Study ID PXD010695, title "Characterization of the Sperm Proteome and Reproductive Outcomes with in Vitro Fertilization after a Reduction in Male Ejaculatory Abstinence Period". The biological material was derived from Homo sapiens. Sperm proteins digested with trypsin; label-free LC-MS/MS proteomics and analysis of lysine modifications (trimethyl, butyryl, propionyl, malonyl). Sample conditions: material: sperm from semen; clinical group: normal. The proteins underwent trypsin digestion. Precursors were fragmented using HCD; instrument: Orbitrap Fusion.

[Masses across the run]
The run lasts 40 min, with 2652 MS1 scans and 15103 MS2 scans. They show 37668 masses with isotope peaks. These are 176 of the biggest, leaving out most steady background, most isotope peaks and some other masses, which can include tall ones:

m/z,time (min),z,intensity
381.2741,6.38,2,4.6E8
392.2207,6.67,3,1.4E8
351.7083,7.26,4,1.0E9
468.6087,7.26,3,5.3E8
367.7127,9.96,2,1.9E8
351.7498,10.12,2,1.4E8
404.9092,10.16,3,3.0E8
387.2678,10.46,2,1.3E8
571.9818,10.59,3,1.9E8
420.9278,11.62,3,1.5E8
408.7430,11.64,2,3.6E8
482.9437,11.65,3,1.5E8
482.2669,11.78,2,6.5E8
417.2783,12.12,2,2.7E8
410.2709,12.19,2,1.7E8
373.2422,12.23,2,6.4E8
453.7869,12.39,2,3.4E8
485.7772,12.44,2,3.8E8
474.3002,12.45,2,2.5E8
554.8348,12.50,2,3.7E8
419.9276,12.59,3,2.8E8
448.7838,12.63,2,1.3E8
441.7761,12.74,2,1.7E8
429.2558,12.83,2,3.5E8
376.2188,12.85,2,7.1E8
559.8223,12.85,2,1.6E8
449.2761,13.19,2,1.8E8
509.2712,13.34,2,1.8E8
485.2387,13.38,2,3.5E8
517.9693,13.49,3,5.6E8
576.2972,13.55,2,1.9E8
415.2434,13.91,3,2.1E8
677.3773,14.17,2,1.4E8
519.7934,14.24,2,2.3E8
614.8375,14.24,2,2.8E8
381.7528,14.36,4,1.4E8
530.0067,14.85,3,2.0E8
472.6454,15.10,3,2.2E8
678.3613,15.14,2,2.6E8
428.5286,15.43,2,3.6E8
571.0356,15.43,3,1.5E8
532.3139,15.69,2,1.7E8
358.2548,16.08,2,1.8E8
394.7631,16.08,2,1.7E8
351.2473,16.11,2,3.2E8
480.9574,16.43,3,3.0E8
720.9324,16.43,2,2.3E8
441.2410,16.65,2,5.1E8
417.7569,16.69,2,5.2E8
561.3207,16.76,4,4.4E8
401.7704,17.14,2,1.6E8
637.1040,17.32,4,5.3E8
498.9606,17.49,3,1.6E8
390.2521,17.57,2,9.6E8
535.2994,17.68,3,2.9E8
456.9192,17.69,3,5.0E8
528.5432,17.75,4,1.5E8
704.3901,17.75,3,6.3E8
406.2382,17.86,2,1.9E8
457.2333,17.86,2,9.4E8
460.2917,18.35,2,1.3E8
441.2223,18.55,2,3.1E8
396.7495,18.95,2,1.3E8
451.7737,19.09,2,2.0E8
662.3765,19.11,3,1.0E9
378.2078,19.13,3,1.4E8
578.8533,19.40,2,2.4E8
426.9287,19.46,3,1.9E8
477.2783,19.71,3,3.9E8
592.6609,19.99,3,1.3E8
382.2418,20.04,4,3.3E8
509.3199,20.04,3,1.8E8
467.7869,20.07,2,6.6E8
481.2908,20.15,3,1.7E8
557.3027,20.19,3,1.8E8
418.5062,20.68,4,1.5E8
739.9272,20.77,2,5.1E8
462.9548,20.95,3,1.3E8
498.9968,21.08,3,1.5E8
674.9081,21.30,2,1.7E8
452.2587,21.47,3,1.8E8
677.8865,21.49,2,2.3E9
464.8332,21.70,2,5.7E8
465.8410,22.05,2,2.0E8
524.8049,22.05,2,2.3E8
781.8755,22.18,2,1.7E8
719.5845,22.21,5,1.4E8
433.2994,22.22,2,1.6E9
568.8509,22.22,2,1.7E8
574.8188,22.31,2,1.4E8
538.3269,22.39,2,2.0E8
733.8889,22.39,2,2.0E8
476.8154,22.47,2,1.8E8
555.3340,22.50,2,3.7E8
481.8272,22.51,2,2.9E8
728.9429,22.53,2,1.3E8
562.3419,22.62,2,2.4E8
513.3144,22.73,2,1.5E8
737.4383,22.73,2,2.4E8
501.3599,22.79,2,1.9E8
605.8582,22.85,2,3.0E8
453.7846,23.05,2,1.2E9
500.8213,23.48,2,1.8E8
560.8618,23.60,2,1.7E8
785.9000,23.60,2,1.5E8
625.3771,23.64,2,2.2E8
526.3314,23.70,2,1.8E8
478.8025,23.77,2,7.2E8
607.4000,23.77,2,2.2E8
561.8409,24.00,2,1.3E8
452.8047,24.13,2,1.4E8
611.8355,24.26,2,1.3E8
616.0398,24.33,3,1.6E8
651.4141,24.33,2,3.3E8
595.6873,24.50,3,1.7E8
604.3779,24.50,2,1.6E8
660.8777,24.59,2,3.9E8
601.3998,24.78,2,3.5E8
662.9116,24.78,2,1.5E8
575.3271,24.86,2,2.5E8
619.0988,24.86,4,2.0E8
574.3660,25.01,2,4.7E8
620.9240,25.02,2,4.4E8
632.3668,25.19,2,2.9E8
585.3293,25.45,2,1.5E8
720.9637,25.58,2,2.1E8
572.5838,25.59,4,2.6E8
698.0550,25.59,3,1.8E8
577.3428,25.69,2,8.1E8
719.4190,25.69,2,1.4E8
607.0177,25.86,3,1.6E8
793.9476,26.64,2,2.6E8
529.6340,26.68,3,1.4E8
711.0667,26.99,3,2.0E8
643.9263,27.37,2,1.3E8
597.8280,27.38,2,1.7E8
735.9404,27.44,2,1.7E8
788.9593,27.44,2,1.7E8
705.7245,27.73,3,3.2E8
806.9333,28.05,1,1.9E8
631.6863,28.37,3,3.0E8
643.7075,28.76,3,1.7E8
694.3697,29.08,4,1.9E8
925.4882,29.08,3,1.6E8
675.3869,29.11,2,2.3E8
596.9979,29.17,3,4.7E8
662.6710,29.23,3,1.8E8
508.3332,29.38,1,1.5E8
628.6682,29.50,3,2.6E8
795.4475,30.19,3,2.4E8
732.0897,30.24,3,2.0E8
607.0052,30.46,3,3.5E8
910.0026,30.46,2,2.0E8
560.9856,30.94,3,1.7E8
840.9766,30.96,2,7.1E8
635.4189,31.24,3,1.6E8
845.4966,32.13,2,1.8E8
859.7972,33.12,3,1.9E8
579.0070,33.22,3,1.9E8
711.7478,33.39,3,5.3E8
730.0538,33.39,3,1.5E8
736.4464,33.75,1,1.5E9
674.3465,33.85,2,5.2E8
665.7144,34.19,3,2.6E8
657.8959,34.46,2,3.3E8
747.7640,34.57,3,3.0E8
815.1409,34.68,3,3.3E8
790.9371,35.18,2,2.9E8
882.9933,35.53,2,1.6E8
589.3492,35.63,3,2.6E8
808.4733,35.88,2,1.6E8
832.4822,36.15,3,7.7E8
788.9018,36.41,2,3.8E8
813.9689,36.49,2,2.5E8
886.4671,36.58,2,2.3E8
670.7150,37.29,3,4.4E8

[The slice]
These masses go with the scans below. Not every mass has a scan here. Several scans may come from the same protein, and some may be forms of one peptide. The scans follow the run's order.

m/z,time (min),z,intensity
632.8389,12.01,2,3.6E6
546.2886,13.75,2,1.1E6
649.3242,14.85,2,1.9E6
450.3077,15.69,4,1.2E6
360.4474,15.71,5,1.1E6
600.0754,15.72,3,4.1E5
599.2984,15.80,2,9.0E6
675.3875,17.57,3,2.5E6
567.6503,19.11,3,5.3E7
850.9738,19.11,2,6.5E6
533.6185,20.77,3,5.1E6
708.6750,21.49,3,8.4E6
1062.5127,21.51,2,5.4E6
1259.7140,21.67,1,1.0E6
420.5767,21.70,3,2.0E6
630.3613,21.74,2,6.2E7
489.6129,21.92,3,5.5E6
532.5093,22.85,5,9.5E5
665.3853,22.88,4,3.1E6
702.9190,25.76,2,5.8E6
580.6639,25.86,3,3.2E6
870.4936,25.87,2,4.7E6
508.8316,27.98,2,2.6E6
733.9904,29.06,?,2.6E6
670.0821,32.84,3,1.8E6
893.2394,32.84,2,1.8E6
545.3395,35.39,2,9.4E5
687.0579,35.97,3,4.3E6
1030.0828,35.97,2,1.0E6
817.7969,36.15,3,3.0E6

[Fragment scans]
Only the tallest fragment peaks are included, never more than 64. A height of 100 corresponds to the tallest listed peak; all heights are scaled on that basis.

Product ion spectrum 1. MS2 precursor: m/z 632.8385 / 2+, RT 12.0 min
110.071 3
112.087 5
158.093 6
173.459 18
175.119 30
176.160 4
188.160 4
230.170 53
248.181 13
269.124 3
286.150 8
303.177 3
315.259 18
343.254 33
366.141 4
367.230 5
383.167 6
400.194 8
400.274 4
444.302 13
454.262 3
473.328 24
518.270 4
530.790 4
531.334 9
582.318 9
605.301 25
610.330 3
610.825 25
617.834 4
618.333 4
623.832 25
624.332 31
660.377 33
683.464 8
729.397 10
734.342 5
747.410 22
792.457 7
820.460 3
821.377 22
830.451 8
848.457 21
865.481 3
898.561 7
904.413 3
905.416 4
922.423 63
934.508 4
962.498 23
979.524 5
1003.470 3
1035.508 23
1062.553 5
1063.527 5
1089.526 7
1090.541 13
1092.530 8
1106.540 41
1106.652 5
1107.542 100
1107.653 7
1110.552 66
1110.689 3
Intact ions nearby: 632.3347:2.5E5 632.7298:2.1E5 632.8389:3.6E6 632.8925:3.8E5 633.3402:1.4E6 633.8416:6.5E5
ID: (tmt)-LTSESTNQR
ID confidence: almost certain, 99%
Alternative assignments: none close
Fragment annotation: y(8) = 922.42, cleaved tag = 230.17, b(1) = 343.25, b(4) = 660.38, parent-H2O^2+ M+1 = 624.33, y(1) = 175.12, parent-H2O^2+ = 623.83, y(5) = 605.30, b(7) = 962.50, y(7) = 821.38, b(5) = 747.41, b(6) = 848.46, a(1) = 315.26, b(2) = 444.30, b(5)-H2O = 729.40, b(3) = 531.33, y(3)-NH3 = 400.19, y(2)-NH3 = 286.15, b(6)-H2O = 830.45, y(1)-NH3 = 158.09, y(6) = 734.34, immonium R-NH3 = 112.09, a(7) = 934.51, y(4) = 518.27, a(6) = 820.46, y(2) = 303.18, y(8)-H2O = 904.41

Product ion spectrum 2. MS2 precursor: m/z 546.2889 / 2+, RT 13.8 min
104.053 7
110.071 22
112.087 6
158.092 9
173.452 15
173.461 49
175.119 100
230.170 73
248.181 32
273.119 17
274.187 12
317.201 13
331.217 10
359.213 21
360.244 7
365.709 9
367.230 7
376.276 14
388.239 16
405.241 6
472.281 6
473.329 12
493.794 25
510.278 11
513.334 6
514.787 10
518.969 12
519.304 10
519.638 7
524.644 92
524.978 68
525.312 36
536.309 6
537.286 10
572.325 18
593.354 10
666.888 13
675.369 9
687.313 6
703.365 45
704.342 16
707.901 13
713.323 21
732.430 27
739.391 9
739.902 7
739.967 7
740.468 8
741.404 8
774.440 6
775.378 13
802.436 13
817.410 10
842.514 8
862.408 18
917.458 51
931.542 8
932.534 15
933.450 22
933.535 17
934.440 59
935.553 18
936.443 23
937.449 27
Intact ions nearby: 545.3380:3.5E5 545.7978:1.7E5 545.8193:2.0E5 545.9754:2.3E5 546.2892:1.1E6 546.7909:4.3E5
ID: (tmt)-SAPSMVDR
ID confidence: almost certain, 99%
Alternative assignments: none close
Fragment annotation: y(1) = 175.12, cleaved tag = 230.17, b(7) = 917.46, b(5) = 703.37, b(4) = 572.33, y(2)-NH3 = 273.12, b(2) = 388.24, y(6) = 704.34, b(1) = 317.20, y(7) = 775.38, b(6) = 802.44, parent-H2O^2+ = 537.29, y(1)-NH3 = 158.09, a(5) = 675.37, a(2) = 360.24, immonium M = 104.05, immonium R-NH3 = 112.09, y(6)-NH3 = 687.31, a(6) = 774.44

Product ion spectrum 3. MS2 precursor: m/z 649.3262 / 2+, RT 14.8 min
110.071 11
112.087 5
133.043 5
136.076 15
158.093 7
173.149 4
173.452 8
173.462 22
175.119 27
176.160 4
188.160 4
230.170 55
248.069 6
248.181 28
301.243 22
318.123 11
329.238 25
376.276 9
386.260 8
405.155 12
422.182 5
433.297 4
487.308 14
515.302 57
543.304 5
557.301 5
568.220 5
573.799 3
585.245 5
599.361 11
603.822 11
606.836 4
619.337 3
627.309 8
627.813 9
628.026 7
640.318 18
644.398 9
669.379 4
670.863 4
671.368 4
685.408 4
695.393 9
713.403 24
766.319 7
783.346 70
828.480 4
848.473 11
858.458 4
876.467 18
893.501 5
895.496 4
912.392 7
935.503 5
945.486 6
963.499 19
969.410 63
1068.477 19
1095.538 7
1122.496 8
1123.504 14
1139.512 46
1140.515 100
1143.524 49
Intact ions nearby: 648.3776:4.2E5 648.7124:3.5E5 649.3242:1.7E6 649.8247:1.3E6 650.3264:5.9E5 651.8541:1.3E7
ID: (tmt)-VGEPTYSC(cam)R
ID confidence: almost certain, 99%
Alternative assignments: none close
Fragment annotation: y(6) = 783.35, y(8) = 969.41, b(3) = 515.30, cleaved tag = 230.17, y(1) = 175.12, b(1) = 329.24, b(5) = 713.40, a(1) = 301.24, b(7) = 963.50, b(6) = 876.47, parent-H2O^2+ = 640.32, immonium Y = 136.08, a(3) = 487.31, y(3)-NH3 = 405.16, a(6) = 848.47, y(2)-NH3 = 318.12, b(5)-H2O = 695.39, b(2) = 386.26, y(7) = 912.39, y(6)-NH3 = 766.32, y(1)-NH3 = 158.09, int(SC(cam)) = 248.07, b(7)-H2O = 945.49, y(3) = 422.18, y(4) = 585.25, immonium R-NH3 = 112.09, a(7) = 935.50, y(4)-NH3 = 568.22, immonium C(cam) = 133.04, a(5) = 685.41, b(6)-H2O = 858.46

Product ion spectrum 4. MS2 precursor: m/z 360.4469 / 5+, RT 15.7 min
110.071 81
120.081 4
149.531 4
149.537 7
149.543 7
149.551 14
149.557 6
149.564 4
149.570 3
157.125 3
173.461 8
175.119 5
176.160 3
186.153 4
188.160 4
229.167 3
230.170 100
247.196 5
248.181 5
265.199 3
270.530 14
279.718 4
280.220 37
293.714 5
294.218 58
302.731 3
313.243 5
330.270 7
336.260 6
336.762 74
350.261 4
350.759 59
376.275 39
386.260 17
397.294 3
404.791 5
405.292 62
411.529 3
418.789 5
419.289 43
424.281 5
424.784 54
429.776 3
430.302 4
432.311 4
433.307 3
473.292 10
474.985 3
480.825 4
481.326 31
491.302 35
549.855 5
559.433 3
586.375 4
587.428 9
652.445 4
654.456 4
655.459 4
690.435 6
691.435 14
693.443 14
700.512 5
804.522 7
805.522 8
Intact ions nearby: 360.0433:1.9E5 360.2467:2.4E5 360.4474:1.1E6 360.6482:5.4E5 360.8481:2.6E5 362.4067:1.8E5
ID: (tmt)-K(tmt)LHLK(tmt)DK(tmt)
ID confidence: almost certain, 99%
Alternative assignments: none close
Fragment annotation: cleaved tag = 230.17, immonium H = 110.07, b(2)^2+ = 350.76, b(1)^2+ = 294.22, y(3)^2+ = 424.78, b(3)^2+ = 419.29, y(1) = 376.28, y(2) = 491.30, y(4)^2+ = 481.33, y(2)-H2O = 473.29, b(1) = 587.43, b(2) = 700.51, y(5)^2+ = 549.86, b(5)^2+ = 654.46, int(LK(tmt)D) = 586.38, b(6)^3+ = 474.99, a(1) = 559.43

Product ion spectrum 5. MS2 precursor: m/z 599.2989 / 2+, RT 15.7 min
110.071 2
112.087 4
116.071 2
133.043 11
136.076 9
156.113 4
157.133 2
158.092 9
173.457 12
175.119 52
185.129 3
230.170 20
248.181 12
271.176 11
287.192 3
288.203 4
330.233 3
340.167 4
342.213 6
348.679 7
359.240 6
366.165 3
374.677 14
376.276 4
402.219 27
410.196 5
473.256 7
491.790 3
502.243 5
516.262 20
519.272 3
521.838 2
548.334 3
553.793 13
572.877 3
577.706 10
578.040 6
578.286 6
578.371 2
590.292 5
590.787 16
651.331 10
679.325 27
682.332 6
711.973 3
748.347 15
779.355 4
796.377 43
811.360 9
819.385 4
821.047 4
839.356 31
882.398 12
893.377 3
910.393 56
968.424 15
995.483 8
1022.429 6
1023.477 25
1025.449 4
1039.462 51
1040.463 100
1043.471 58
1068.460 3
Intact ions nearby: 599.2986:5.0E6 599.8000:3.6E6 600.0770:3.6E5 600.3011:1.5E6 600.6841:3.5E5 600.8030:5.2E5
ID: (tmt)-GDNYC(cam)ALR
ID confidence: almost certain, 99%
Alternative assignments: none close
Fragment annotation: b(6) = 910.39, y(1) = 175.12, y(6) = 796.38, b(5) = 839.36, b(2) = 402.22, b(4) = 679.33, b(7) = 1023.48, b(3) = 516.26, cleaved tag = 230.17, parent-NH3^2+ = 590.79, a(6) = 882.40, y(2)-NH3 = 271.18, immonium C(cam) = 133.04, a(4) = 651.33, y(1)-NH3 = 158.09, a(5) = 811.36, immonium Y = 136.08, a(7) = 995.48, y(3)-NH3 = 342.21, y(5) = 682.33, y(3) = 359.24, parent-H2O^2+ = 590.29, y(4)-NH3 = 502.24, y(6)-NH3 = 779.36, immonium R-NH3 = 112.09, y(2) = 288.20, y(4) = 519.27, b(1) = 287.19, int(AL) = 185.13, int(AL-CO) = 157.13

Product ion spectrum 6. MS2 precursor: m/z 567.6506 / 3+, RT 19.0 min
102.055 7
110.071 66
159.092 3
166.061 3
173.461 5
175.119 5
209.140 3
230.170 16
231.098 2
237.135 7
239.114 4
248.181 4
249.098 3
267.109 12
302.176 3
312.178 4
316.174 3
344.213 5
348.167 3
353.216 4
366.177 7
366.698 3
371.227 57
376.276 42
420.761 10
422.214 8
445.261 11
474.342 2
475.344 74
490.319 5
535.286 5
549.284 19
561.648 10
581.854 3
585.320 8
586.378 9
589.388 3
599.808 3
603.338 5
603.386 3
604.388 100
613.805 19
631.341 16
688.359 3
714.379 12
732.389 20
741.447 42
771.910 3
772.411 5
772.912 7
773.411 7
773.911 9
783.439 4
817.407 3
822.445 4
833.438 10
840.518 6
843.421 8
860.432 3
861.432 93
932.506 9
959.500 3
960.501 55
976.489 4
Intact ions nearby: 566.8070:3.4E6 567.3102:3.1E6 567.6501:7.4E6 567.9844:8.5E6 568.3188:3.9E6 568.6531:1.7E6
ID: (tmt)-NTWTEVHEVK(tmt)
ID confidence: almost certain, 99%
Alternative assignments: none close
Fragment annotation: y(3) = 604.39, b(5) = 861.43, y(2) = 475.34, immonium H = 110.07, y(4)^2+ = 371.23, b(6) = 960.50, y(1) = 376.28, y(4) = 741.45, b(4) = 732.39, b(8)^2+ = 613.81, b(7)^2+ = 549.28, b(3) = 631.34, cleaved tag = 230.17, b(4)-H2O = 714.38, int(HE) = 267.11, b(2) = 445.26, y(5)^2+ = 420.76, a(5) = 833.44, parent-H2O^3+ = 561.65, y(3)-H2O = 586.38, a(6) = 932.51, b(5)-H2O = 843.42, immonium E = 102.06, int(VH) = 237.14, int(EVH) = 366.18, y(5) = 840.52, b(1) = 344.21, int(HE-CO) = 239.11, immonium W = 159.09, int(HE-H2O) = 249.10, int(VH-CO) = 209.14, int(EVH-H2O) = 348.17, int(TE) = 231.10

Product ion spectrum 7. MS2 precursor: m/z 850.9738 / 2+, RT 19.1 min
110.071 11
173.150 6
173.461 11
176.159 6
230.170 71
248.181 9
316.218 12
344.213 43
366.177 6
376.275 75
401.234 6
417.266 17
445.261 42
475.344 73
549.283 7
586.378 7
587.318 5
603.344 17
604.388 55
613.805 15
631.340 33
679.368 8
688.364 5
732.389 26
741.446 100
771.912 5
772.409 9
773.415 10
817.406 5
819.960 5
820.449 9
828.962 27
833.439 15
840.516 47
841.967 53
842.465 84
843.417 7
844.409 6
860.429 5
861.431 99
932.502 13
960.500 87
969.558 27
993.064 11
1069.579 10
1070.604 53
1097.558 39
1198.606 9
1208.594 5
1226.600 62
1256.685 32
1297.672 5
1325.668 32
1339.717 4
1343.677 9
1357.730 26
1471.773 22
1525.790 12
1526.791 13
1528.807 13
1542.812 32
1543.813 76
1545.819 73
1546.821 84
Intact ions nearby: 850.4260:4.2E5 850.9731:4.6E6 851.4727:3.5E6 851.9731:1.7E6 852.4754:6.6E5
Same neutral mass as scan 6, in a different charge state and at about the same time. Shared peaks include scan 6's b(6), b(7)^2+, b(8)^2+, y(1), y(2), y(3), y(4) and y(5).
ID: (tmt)-NTWTEVHEVK(tmt)
ID confidence: almost certain, 99%
Alternative assignments: none close
Fragment annotation: y(4) = 741.45, b(5) = 861.43, b(6) = 960.50, parent-NH3^2+ = 842.47, y(1) = 376.28, y(2) = 475.34, cleaved tag = 230.17, b(8) = 1226.60, y(3) = 604.39, parent-H2O^2+ = 841.97, y(7) = 1070.60, y(5) = 840.52, b(1) = 344.21, b(2) = 445.26, b(7) = 1097.56, b(3) = 631.34, y(8) = 1256.69, b(9) = 1325.67, y(6) = 969.56, b(4) = 732.39, y(9) = 1357.73, a(2) = 417.27, a(3) = 603.34, a(5) = 833.44, b(8)^2+ = 613.81, a(6) = 932.50, a(1) = 316.22, immonium H = 110.07, a(8) = 1198.61, y(9)^2+ = 679.37, b(5)-H2O = 843.42, y(3)-H2O = 586.38, b(7)^2+ = 549.28, b(5)-NH3 = 844.41, int(EVH) = 366.18, a(9) = 1297.67, b(8)-H2O = 1208.59, y(9)-H2O = 1339.72

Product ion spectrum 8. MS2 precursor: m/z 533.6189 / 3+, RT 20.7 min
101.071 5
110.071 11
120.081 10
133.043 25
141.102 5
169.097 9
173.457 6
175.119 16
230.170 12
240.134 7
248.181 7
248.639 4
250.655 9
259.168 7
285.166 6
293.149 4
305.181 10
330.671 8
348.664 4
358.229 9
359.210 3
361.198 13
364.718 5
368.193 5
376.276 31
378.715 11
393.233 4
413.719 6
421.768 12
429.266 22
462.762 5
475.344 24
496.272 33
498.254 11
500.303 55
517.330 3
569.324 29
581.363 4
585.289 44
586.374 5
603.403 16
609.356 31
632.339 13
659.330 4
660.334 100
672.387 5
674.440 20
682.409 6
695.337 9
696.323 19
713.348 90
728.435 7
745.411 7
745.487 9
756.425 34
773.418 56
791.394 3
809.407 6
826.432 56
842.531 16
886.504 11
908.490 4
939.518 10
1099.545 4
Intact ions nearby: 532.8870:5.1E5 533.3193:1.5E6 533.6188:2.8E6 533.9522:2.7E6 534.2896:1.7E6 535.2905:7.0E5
ID: (tmt)-QAAC(cam)IIQSHWR
ID confidence: almost certain, 99%
Alternative assignments: none close
Fragment annotation: b(4) = 660.33, y(5) = 713.35, b(5) = 773.42, y(6) = 826.43, b(3) = 500.30, y(4) = 585.29, immonium C(cam) = 133.04, b(2) = 429.27, y(5)-NH3 = 696.32, y(1) = 175.12, a(4) = 632.34, y(2) = 361.20, cleaved tag = 230.17, b(6) = 886.50, immonium H = 110.07, y(3) = 498.25, y(7) = 939.52, y(5)-H2O = 695.34, b(1) = 358.23, y(6)-NH3 = 809.41, y(6)^2+ = 413.72, immonium Q = 101.07, y(5)-NH3^2+ = 348.66, y(4)^2+ = 293.15, y(8) = 1099.55

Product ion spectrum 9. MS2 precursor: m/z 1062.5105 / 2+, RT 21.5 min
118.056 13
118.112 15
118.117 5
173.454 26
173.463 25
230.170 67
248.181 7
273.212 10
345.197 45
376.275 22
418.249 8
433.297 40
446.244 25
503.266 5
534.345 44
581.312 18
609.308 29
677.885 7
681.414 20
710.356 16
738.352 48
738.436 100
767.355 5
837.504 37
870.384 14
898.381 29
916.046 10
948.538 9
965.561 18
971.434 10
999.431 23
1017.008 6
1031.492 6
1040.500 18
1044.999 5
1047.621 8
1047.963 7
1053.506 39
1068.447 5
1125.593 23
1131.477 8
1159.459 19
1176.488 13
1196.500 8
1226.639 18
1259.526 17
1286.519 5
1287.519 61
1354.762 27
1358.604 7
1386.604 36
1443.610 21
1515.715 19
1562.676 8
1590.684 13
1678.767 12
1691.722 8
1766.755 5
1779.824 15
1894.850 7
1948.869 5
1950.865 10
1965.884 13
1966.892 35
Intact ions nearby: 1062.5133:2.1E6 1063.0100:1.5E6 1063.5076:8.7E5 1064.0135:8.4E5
ID: (tmt)-DTYEC(cam)TC(cam)QVGFTGK(tmt)
ID confidence: almost certain, 99%
Alternative assignments: none close
Fragment annotation: y(5) = 738.44, cleaved tag = 230.17, b(8) = 1287.52, b(4) = 738.35, b(1) = 345.20, y(3) = 534.35, y(2) = 433.30, parent-H2O^2+ = 1053.51, y(6) = 837.50, b(3) = 609.31, b(5) = 898.38, b(2) = 446.24, b(6) = 999.43, y(8) = 1125.59, y(1) = 376.28, b(10) = 1443.61, y(4) = 681.41, y(11) = 1515.72, b(7) = 1159.46, y(9) = 1226.64, y(7) = 965.56, a(3) = 581.31, a(8) = 1259.53, a(4) = 710.36, y(13) = 1779.82, a(5) = 870.38, b(11) = 1590.68, y(12) = 1678.77, a(6) = 971.43, y(7)-NH3 = 948.54, a(11) = 1562.68, a(2) = 418.25, b(12) = 1691.72

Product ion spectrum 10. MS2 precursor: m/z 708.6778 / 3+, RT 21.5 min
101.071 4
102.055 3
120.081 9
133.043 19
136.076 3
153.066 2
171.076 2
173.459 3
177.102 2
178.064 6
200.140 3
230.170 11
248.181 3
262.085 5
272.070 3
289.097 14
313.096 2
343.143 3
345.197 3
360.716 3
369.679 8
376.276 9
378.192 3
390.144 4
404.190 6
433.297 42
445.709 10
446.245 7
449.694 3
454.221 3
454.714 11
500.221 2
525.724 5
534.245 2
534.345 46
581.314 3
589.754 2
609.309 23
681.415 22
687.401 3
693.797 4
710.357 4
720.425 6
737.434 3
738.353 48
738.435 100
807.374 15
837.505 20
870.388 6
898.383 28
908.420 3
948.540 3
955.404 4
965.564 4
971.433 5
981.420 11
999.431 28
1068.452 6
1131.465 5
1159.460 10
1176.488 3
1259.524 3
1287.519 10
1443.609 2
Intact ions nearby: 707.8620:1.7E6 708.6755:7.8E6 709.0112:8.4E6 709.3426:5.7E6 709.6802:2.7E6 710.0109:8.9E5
The same neutral mass as scan 9, at another charge and at about the same time. Shared peaks include scan 9's b(10), y(1), y(2), y(3), y(4), y(5), y(6) and y(7).
ID: (tmt)-DTYEC(cam)TC(cam)QVGFTGK(tmt)
ID confidence: almost certain, 99%
Alternative assignments: none close
Fragment annotation: y(5) = 738.44, b(4) = 738.35, y(3) = 534.35, y(2) = 433.30, b(5) = 898.38, b(6) = 999.43, b(3) = 609.31, y(4) = 681.42, y(6) = 837.51, immonium C(cam) = 133.04, int(C(cam)Q) = 289.10, b(6)-H2O = 981.42, cleaved tag = 230.17, b(7) = 1159.46, b(8) = 1287.52, immonium F = 120.08, y(1) = 376.28, b(2) = 446.25, a(5) = 870.39, y(5)-H2O = 720.43, int(C(cam)T) = 262.09, a(6) = 971.43, a(7) = 1131.47, a(4) = 710.36, int(TC(cam)Q) = 390.14, immonium Q = 101.07, y(7) = 965.56, y(7)-NH3 = 948.54, a(8) = 1259.52, immonium E = 102.06, b(1) = 345.20, immonium Y = 136.08, a(3) = 581.31, y(5)-H2O^2+ = 360.72, b(10) = 1443.61

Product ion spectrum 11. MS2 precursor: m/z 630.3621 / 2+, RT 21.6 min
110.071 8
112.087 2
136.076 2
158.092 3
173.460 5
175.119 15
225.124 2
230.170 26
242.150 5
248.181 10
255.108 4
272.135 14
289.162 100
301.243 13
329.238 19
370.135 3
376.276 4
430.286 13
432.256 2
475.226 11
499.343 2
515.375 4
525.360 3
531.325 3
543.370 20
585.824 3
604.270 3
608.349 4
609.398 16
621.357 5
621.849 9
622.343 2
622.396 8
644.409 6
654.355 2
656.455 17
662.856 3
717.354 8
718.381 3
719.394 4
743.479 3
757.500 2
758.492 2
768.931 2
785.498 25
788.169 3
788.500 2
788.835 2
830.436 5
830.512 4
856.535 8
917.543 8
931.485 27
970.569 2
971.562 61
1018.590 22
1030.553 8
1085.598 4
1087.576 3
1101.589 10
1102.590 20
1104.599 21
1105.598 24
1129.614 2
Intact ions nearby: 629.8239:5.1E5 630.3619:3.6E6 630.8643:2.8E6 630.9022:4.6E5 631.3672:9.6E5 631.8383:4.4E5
ID: (tmt)-VTILEADNR
ID confidence: almost certain, 99%
Alternative assignments: none close
Fragment annotation: y(2) = 289.16, b(7) = 971.56, y(8) = 931.49, cleaved tag = 230.17, b(5) = 785.50, b(3) = 543.37, b(1) = 329.24, b(4) = 656.46, y(1) = 175.12, y(2)-NH3 = 272.14, b(2) = 430.29, a(1) = 301.24, y(4) = 475.23, parent-NH3^2+ = 621.85, b(6) = 856.54, y(6) = 717.35, y(7) = 830.44, parent-H2O^2+ = 621.36, b(8) = 1085.60, a(3) = 515.38, y(1)-NH3 = 158.09, y(5) = 604.27, b(3)-H2O = 525.36, a(5) = 757.50, immonium R-NH3 = 112.09

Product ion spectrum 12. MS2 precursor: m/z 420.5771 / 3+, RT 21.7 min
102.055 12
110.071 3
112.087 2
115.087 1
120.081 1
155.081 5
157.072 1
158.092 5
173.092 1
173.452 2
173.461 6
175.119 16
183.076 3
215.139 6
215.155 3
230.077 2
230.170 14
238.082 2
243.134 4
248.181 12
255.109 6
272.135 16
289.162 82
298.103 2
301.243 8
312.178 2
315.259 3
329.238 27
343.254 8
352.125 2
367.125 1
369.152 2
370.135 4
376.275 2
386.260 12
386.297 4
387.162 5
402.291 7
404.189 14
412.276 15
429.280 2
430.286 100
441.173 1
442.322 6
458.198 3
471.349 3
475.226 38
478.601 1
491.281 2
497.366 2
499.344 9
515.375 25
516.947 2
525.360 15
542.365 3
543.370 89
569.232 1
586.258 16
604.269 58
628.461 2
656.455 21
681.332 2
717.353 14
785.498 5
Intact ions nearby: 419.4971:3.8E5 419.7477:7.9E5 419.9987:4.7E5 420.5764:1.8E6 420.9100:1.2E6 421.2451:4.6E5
The same neutral mass as scan 11, at another charge and at about the same time. Recurring here: scan 11's b(3), b(4), b(5), y(1), y(2), y(4), y(5) and y(6).
ID: (tmt)-VTILEADNR
ID confidence: almost certain, 99%
Alternative assignments: none close
Fragment annotation: b(2) = 430.29, b(3) = 543.37, y(2) = 289.16, y(5) = 604.27, y(4) = 475.23, b(1) = 329.24, a(3) = 515.38, b(4) = 656.46, y(5)-H2O = 586.26, y(2)-NH3 = 272.14, y(1) = 175.12, b(3)-H2O = 525.36, b(2)-H2O = 412.28, cleaved tag = 230.17, y(6) = 717.35, y(3) = 404.19, immonium E = 102.06, a(1) = 301.24, a(2) = 402.29, int(TI) = 215.14, y(3)-NH3 = 387.16, b(5) = 785.50, y(1)-NH3 = 158.09, int(LE) = 243.13, y(4)-NH3 = 458.20, a(4) = 628.46, immonium R-NH3 = 112.09, int(DN) = 230.08

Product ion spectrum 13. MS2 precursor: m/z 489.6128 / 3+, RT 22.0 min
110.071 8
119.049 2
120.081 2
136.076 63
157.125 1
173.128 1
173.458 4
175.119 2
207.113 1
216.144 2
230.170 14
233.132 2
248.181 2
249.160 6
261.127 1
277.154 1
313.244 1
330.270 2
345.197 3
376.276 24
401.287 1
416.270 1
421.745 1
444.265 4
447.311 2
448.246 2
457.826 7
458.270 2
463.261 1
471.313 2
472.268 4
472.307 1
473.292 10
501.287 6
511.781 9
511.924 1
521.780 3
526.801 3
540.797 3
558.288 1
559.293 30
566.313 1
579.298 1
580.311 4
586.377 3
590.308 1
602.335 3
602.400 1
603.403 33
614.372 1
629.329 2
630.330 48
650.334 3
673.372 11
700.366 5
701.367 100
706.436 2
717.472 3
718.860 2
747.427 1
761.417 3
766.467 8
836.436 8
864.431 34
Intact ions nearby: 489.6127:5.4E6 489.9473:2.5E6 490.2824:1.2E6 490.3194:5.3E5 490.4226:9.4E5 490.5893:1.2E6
ID: (tmt)-DVDAAYLNK(tmt)
ID confidence: almost certain, 99%
Alternative assignments: none close
Fragment annotation: b(5) = 701.37, immonium Y = 136.08, b(4) = 630.33, b(6) = 864.43, y(3) = 603.40, b(3) = 559.29, y(1) = 376.28, cleaved tag = 230.17, a(5) = 673.37, y(2)-NH3 = 473.29, a(6) = 836.44, y(4) = 766.47, int(YL-CO) = 249.16, b(2) = 444.27, y(3)-NH3 = 586.38, b(1) = 345.20, a(4) = 602.34, int(YL) = 277.15, y(2)-H2O = 472.31, a(2) = 416.27

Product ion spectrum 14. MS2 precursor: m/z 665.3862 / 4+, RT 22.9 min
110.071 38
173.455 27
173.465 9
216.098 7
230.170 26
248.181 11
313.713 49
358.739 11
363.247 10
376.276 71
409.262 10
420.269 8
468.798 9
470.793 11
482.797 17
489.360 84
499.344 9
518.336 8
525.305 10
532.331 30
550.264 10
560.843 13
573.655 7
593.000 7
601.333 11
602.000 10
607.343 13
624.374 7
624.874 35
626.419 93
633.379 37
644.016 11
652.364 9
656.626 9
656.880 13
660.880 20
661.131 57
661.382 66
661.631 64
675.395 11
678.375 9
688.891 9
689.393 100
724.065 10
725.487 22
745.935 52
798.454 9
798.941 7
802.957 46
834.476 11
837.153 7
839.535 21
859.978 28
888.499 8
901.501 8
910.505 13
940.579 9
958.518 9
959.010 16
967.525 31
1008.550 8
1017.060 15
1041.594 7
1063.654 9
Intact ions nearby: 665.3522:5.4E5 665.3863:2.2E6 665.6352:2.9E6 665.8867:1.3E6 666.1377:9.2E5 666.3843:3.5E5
ID: (tmt)-K(tmt)ETFVGQELNNTNVHLK(tmt)
ID confidence: almost certain, 99%
Alternative assignments: none close
Fragment annotation: b(8)^2+ = 689.39, y(3) = 626.42, y(2) = 489.36, y(1) = 376.28, parent-NH3^4+ M+1 = 661.38, parent-NH3^4+ M+2 = 661.63, parent-NH3^4+ = 661.13, b(9)^2+ = 745.94, y(3)^2+ = 313.71, b(10)^2+ = 802.96, immonium H = 110.07, b(7)^2+ = 624.87, b(13)^2+ = 967.53, b(5)^2+ = 532.33, b(11)^2+ = 859.98, cleaved tag = 230.17, y(4) = 725.49, y(5) = 839.54, parent-H2O^4+ = 660.88, b(4)^2+ = 482.80, b(13)-NH3^2+ = 959.01, b(14)^2+ = 1017.06, b(12)^2+ = 910.51, b(6)^2+ = 560.84, b(2)^2+ = 358.74, y(6)^2+ = 470.79, y(4)^2+ = 363.25, b(15)^3+ = 724.07, b(3)^2+ = 409.26, y(6) = 940.58, b(13)-H2O^2+ = 958.52, b(5) = 1063.65, y(5)^2+ = 420.27, b(14)-NH3^2+ = 1008.55, b(12)-H2O^2+ = 901.50, int(NT) = 216.10

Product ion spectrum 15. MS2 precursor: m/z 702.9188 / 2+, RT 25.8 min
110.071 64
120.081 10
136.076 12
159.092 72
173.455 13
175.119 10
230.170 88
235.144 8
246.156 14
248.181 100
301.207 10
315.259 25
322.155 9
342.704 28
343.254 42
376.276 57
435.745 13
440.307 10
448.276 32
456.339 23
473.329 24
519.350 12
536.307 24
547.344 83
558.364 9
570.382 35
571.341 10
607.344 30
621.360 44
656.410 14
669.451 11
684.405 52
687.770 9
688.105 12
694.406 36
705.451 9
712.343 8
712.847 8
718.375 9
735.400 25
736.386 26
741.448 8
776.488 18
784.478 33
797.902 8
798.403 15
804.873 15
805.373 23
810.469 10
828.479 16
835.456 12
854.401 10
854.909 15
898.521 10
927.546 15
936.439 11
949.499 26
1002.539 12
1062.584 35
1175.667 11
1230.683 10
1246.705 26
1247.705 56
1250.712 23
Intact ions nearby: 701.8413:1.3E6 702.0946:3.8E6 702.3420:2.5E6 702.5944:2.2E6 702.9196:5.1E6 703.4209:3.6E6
ID: (tmt)-ILNVDNMK(tmt)
ID confidence: almost certain, 99%
Alternative assignments: none close
Fragment annotation: cleaved tag = 230.17, y(1) = 376.28, y(3) = 621.36, b(1) = 343.25, parent-NH3^2+ = 694.41, y(7) = 1062.58, b(3) = 570.38, b(5) = 784.48, y(4) = 736.39, y(6) = 949.50, a(1) = 315.26, b(2) = 456.34, y(5) = 835.46, b(4) = 669.45, b(6) = 898.52, y(4)-H2O = 718.38

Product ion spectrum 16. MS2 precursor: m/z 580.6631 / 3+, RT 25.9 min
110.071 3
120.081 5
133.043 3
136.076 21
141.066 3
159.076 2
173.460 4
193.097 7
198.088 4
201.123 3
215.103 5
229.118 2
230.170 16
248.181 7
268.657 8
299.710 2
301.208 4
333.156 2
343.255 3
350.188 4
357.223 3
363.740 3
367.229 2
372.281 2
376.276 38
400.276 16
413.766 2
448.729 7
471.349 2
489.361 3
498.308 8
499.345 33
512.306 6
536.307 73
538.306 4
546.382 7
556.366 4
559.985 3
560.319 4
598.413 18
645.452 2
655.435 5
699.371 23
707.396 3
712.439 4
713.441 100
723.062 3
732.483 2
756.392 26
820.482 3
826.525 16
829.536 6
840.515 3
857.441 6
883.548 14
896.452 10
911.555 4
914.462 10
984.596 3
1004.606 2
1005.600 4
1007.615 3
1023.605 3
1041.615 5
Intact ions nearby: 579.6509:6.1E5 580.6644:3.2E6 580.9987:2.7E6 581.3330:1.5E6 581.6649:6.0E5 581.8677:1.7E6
ID: (tmt)-AVVVDLGTGYC(cam)K(tmt)
ID confidence: almost certain, 99%
Alternative assignments: none close
Fragment annotation: b(5) = 713.44, y(2) = 536.31, y(1) = 376.28, b(3) = 499.35, y(4) = 756.39, y(3) = 699.37, immonium Y = 136.08, b(4) = 598.41, cleaved tag = 230.17, b(2) = 400.28, b(6) = 826.53, b(7) = 883.55, y(6)-H2O = 896.45, y(6) = 914.46, y(2)^2+ = 268.66, y(6)-H2O^2+ = 448.73, y(5) = 857.44, b(9) = 1041.62, int(VD) = 215.10, b(1) = 301.21, y(3)^2+ = 350.19, b(9)-H2O = 1023.61, immonium C(cam) = 133.04, int(GT-H2O) = 141.07, int(DL-CO) = 201.12, b(8) = 984.60, int(GT) = 159.08, a(3) = 471.35, a(2) = 372.28, int(DL) = 229.12

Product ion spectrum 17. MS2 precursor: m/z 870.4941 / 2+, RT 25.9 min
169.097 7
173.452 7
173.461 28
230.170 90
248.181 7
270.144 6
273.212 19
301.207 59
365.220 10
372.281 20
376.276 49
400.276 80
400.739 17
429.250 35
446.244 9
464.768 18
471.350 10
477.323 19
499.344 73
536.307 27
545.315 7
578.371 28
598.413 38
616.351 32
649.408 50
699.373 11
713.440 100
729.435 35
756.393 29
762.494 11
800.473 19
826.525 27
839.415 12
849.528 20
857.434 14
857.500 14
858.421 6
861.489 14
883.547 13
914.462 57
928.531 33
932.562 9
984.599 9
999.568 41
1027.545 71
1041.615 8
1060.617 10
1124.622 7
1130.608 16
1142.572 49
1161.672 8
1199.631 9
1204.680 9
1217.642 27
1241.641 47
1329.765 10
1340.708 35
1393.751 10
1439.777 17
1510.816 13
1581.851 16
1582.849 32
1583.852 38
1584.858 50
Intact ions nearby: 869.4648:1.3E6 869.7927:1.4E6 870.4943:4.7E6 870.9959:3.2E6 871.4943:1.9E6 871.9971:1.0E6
The same neutral mass as scan 16, at another charge and at about the same time. Shared peaks include scan 16's b(8), b(9), y(1), y(2), y(3), y(4), y(5) and y(6).
ID: (tmt)-AVVVDLGTGYC(cam)K(tmt)
ID confidence: almost certain, 99%
Alternative assignments: none close
Fragment annotation: b(5) = 713.44, cleaved tag = 230.17, b(2) = 400.28, b(3) = 499.34, y(7) = 1027.55, b(1) = 301.21, y(6) = 914.46, y(8) = 1142.57, y(1) = 376.28, y(9) = 1241.64, b(4) = 598.41, y(10) = 1340.71, y(4) = 756.39, y(2) = 536.31, b(6) = 826.53, a(2) = 372.28, a(1) = 273.21, y(11) = 1439.78, parent-H2O^2+ = 861.49, y(5) = 857.43, b(7) = 883.55, y(3) = 699.37, a(3) = 471.35, b(8) = 984.60, b(10) = 1204.68, b(9) = 1041.62

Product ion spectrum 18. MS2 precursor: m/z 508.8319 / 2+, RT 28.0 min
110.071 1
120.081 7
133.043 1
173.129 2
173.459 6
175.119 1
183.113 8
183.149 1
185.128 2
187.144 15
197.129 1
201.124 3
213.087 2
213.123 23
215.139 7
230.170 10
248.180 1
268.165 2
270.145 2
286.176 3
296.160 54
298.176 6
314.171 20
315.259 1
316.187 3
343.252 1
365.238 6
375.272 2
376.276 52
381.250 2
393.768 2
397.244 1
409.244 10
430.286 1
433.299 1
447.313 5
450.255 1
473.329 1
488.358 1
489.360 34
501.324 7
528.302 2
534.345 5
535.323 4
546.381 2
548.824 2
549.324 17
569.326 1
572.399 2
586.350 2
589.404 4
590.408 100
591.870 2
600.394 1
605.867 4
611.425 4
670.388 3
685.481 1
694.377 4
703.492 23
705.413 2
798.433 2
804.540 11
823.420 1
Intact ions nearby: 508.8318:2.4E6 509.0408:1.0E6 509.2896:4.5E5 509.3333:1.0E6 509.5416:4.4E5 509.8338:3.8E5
ID: (ac)-AVTITLK(tmt)
ID confidence: almost certain, 99%
Alternative assignments: none close
Fragment annotation: y(3) = 590.41, b(3)-H2O = 296.16, y(1) = 376.28, y(2) = 489.36, y(4) = 703.49, b(2) = 213.12, b(3) = 314.17, int(TI-CO) = 187.14, y(5) = 804.54, b(4)-H2O = 409.24, cleaved tag = 230.17, int(VT-H2O) = 183.11, int(TI) = 215.14, int(TIT-H2O) = 298.18, int(TIT) = 316.19, int(VT) = 201.12, a(3) = 286.18, y(5)-H2O^2+ = 393.77, y(3)-H2O = 572.40, b(5) = 528.30, int(VT-CO) = 173.13, a(2) = 185.13, int(TI-H2O) = 197.13, y(4)-H2O = 685.48

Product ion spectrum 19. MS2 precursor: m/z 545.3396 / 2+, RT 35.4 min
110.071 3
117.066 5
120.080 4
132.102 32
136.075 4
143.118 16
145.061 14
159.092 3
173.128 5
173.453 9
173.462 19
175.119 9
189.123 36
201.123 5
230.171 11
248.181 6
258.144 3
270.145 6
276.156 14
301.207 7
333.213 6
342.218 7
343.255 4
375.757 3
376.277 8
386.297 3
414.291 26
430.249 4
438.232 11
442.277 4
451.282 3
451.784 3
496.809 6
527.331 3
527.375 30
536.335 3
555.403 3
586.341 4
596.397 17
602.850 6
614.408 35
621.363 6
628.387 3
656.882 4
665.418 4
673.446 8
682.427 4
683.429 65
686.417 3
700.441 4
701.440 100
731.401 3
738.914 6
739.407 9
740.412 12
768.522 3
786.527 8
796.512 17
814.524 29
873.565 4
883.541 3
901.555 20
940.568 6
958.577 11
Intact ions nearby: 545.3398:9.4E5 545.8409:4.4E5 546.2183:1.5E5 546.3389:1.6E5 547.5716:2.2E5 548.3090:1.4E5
ID: (tmt)-ALLSSLSGL
ID confidence: almost certain, 99%
Alternative assignments: none close
Fragment annotation: b(5) = 701.44, b(5)-H2O = 683.43, y(2) = 189.12, b(4) = 614.41, y(1) = 132.10, b(3) = 527.38, b(6) = 814.52, b(2) = 414.29, b(7) = 901.56, b(4)-H2O = 596.40, b(6)-H2O = 796.51, int(SG) = 145.06, y(3) = 276.16, b(8) = 958.58, cleaved tag = 230.17, a(6) = 786.53, a(5) = 673.45, b(1) = 301.21, b(8)-H2O = 940.57, int(LS) = 201.12, int(LS-CO) = 173.13, int(SG-CO) = 117.07, a(7) = 873.57, parent-H2O^2+ = 536.34, y(3)-H2O = 258.14, a(2) = 386.30, b(7)-H2O = 883.54

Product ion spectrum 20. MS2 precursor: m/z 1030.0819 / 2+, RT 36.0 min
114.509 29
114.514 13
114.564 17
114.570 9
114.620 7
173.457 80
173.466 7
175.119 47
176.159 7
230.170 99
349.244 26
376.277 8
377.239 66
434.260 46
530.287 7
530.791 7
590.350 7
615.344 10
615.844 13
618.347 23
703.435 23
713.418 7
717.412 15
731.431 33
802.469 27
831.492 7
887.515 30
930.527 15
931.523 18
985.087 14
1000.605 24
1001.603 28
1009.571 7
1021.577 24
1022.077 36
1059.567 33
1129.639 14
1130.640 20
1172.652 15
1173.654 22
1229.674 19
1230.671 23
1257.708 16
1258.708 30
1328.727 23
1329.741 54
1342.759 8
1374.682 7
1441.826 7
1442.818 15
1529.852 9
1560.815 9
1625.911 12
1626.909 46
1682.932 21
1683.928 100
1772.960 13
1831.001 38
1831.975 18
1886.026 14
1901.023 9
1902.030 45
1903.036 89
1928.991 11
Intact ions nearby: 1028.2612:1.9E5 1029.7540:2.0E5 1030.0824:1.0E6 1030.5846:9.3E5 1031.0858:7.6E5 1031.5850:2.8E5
ID: (tmt)-FGPSLAQELGLGC(cam)VLIR
ID confidence: almost certain, 99%
Alternative assignments: none close
Fragment annotation: cleaved tag = 230.17, b(1) = 377.24, y(1) = 175.12, b(2) = 434.26, parent-NH3^2+ M+1 = 1022.08, b(8) = 1059.57, b(5) = 731.43, y(8) = 887.52, y(9) M+1 = 1001.60, b(6) = 802.47, a(1) = 349.24, parent-NH3^2+ = 1021.58, y(9) = 1000.61, a(5) = 703.44, b(4) = 618.35, y(12) = 1328.73, b(10) M+1 = 1230.67, b(9) M+1 = 1173.65, y(16) = 1682.93, y(10) M+1 = 1130.64, b(10) = 1229.67, b(7) M+1 = 931.52, y(11) = 1257.71, b(9) = 1172.65, b(7) = 930.53, y(6) = 717.41, y(10) = 1129.64, y(15) = 1625.91, b(11) = 1342.76, a(4) = 590.35, b(5)-H2O = 713.42, y(13) = 1441.83

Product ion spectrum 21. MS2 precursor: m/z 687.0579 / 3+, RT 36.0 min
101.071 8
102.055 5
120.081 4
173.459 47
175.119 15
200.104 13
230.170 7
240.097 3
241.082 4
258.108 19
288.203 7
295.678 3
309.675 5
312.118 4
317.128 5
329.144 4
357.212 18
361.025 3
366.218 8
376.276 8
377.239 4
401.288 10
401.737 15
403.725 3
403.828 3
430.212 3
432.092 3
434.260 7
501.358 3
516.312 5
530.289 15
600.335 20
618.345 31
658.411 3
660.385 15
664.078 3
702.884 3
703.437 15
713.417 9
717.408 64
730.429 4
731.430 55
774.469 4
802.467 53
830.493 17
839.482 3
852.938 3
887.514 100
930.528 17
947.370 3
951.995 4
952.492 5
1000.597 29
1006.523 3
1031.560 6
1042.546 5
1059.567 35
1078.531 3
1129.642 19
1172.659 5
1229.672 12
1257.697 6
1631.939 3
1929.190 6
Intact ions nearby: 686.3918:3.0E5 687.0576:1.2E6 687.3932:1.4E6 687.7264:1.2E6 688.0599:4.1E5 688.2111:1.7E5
The same neutral mass as scan 20, in a different charge state and at about the same time. Shared peaks include scan 20's b(9), b(10), y(1), y(6), y(8), y(9), y(10) and y(11).
ID: (tmt)-FGPSLAQELGLGC(cam)VLIR
ID confidence: almost certain, 99%
Alternative assignments: none close
Fragment annotation: y(8) = 887.51, y(6) = 717.41, b(5) = 731.43, b(6) = 802.47, b(8) = 1059.57, b(4) = 618.35, y(9) = 1000.60, b(4)-H2O = 600.34, y(10) = 1129.64, int(QE) = 258.11, y(7) = 830.49, b(7) = 930.53, a(5) = 703.44, y(1) = 175.12, y(5) = 660.39, int(AQ) = 200.10, b(10) = 1229.67, y(3) = 401.29, b(5)-H2O = 713.42, immonium Q = 101.07, cleaved tag = 230.17, y(2) = 288.20, b(2) = 434.26, y(11) = 1257.70, immonium E = 102.06, int(GC(cam)V) = 317.13, b(8)-NH3 = 1042.55, b(9) = 1172.66, int(AQE) = 329.14, immonium F = 120.08, a(6) = 774.47, b(1) = 377.24, int(LGC(cam)V) = 430.21, int(QE-H2O) = 240.10

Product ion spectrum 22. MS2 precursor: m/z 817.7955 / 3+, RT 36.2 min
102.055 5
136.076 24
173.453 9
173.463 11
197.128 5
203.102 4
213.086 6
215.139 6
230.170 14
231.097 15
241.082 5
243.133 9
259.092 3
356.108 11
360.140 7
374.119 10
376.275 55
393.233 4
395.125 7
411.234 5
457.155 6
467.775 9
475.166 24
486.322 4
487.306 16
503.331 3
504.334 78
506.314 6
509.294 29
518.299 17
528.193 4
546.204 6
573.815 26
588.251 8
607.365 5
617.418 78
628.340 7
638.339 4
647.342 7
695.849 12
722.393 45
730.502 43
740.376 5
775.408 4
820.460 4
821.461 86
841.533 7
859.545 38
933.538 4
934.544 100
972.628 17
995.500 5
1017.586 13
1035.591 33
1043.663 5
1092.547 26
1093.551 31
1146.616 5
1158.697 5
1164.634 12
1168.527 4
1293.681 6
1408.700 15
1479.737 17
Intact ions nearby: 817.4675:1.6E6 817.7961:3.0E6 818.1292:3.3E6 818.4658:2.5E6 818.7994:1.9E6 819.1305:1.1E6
ID: (tmt)-YITDVLTEEDALEILQK(tmt)
ID confidence: almost certain, 99%
Alternative assignments: none close
Fragment annotation: b(6) = 934.54, b(5) = 821.46, y(2) = 504.33, y(3) = 617.42, y(1) = 376.28, b(4) = 722.39, y(4) = 730.50, y(5) = 859.55, b(7) = 1035.59, int(TEED) = 475.17, immonium Y = 136.08, y(6) = 972.63, b(11) = 1479.74, y(2)-NH3 = 487.31, int(TE) = 231.10, b(10) = 1408.70, cleaved tag = 230.17, b(7)-H2O = 1017.59, b(8) = 1164.63, int(EED-H2O) = 356.11, int(EED) = 374.12, int(LE) = 243.13, int(TEE) = 360.14, y(5)-H2O = 841.53, b(2) = 506.31, b(9) = 1293.68, int(IT) = 215.14, int(TE-H2O) = 213.09, b(8)-H2O = 1146.62, y(8) = 1158.70, y(7) = 1043.66, int(IT-H2O) = 197.13, b(3) = 607.37, int(EE-H2O) = 241.08, immonium E = 102.06, b(1) = 393.23, y(2)-H2O = 486.32, int(TE-CO) = 203.10, int(EE) = 259.09

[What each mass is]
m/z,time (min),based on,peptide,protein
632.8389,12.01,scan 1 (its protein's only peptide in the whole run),(tmt)-LTSESTNQR,TMED4 (rests on one peptide)
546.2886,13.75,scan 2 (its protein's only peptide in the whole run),(tmt)-SAPSMVDR,TTC39C (rests on one peptide)
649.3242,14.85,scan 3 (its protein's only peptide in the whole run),(tmt)-VGEPTYSC(cam)R,UBR2 (rests on one peptide)
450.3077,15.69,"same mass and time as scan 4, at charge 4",(tmt)-K(tmt)LHLK(tmt)DK(tmt),RCN2
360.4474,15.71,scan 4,(tmt)-K(tmt)LHLK(tmt)DK(tmt),RCN2
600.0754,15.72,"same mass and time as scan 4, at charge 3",(tmt)-K(tmt)LHLK(tmt)DK(tmt),RCN2
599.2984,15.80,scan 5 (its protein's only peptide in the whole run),(tmt)-GDNYC(cam)ALR,OTULIN (rests on one peptide)
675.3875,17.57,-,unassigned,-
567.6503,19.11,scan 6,(tmt)-NTWTEVHEVK(tmt),IL4I1
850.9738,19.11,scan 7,(tmt)-NTWTEVHEVK(tmt),IL4I1
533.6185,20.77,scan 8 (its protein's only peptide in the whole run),(tmt)-QAAC(cam)IIQSHWR,IQCF6 (rests on one peptide)
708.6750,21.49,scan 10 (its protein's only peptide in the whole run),(tmt)-DTYEC(cam)TC(cam)QVGFTGK(tmt),NBPF26 (or a close relative) (rests on one peptide)
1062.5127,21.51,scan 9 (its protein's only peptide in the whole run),(tmt)-DTYEC(cam)TC(cam)QVGFTGK(tmt),NBPF26 (or a close relative) (rests on one peptide)
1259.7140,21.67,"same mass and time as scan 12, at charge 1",(tmt)-VTILEADNR,IL4I1
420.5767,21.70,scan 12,(tmt)-VTILEADNR,IL4I1
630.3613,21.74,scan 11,(tmt)-VTILEADNR,IL4I1
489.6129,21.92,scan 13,(tmt)-DVDAAYLNK(tmt),"KRT4 (or a close relative), a contaminant"
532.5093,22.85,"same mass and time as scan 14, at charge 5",(tmt)-K(tmt)ETFVGQELNNTNVHLK(tmt),ACTL7A
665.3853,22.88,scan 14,(tmt)-K(tmt)ETFVGQELNNTNVHLK(tmt),ACTL7A
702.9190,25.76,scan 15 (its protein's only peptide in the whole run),(tmt)-ILNVDNMK(tmt),TBC1D15 (rests on one peptide)
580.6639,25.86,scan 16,(tmt)-AVVVDLGTGYC(cam)K(tmt),ACTL7A
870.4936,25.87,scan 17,(tmt)-AVVVDLGTGYC(cam)K(tmt),ACTL7A
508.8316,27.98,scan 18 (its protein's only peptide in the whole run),(ac)-AVTITLK(tmt),RAD23A (rests on one peptide)
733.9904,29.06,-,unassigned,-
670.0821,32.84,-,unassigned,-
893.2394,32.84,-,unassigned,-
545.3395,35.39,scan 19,(tmt)-ALLSSLSGL,IL4I1
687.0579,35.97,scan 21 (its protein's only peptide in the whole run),(tmt)-FGPSLAQELGLGC(cam)VLIR,APRT (rests on one peptide)
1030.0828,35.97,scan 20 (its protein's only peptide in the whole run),(tmt)-FGPSLAQELGLGC(cam)VLIR,APRT (rests on one peptide)
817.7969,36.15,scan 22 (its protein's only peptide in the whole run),(tmt)-YITDVLTEEDALEILQK(tmt),ENOSF1 (rests on one peptide)

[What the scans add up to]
- Scans 6, 7, 11, 12 and 19: 3 peptides of L-amino-acid oxidase (IL4I1, Q96RQ9). These scans cover residues 85-93, 144-153 and 272-280 of its 567 residues.
- Scans 14, 16 and 17: 2 peptides of Actin-like protein 7A (ACTL7A, Q9Y615). These scans cover residues 71-82 and 114-130 of its 435 residues.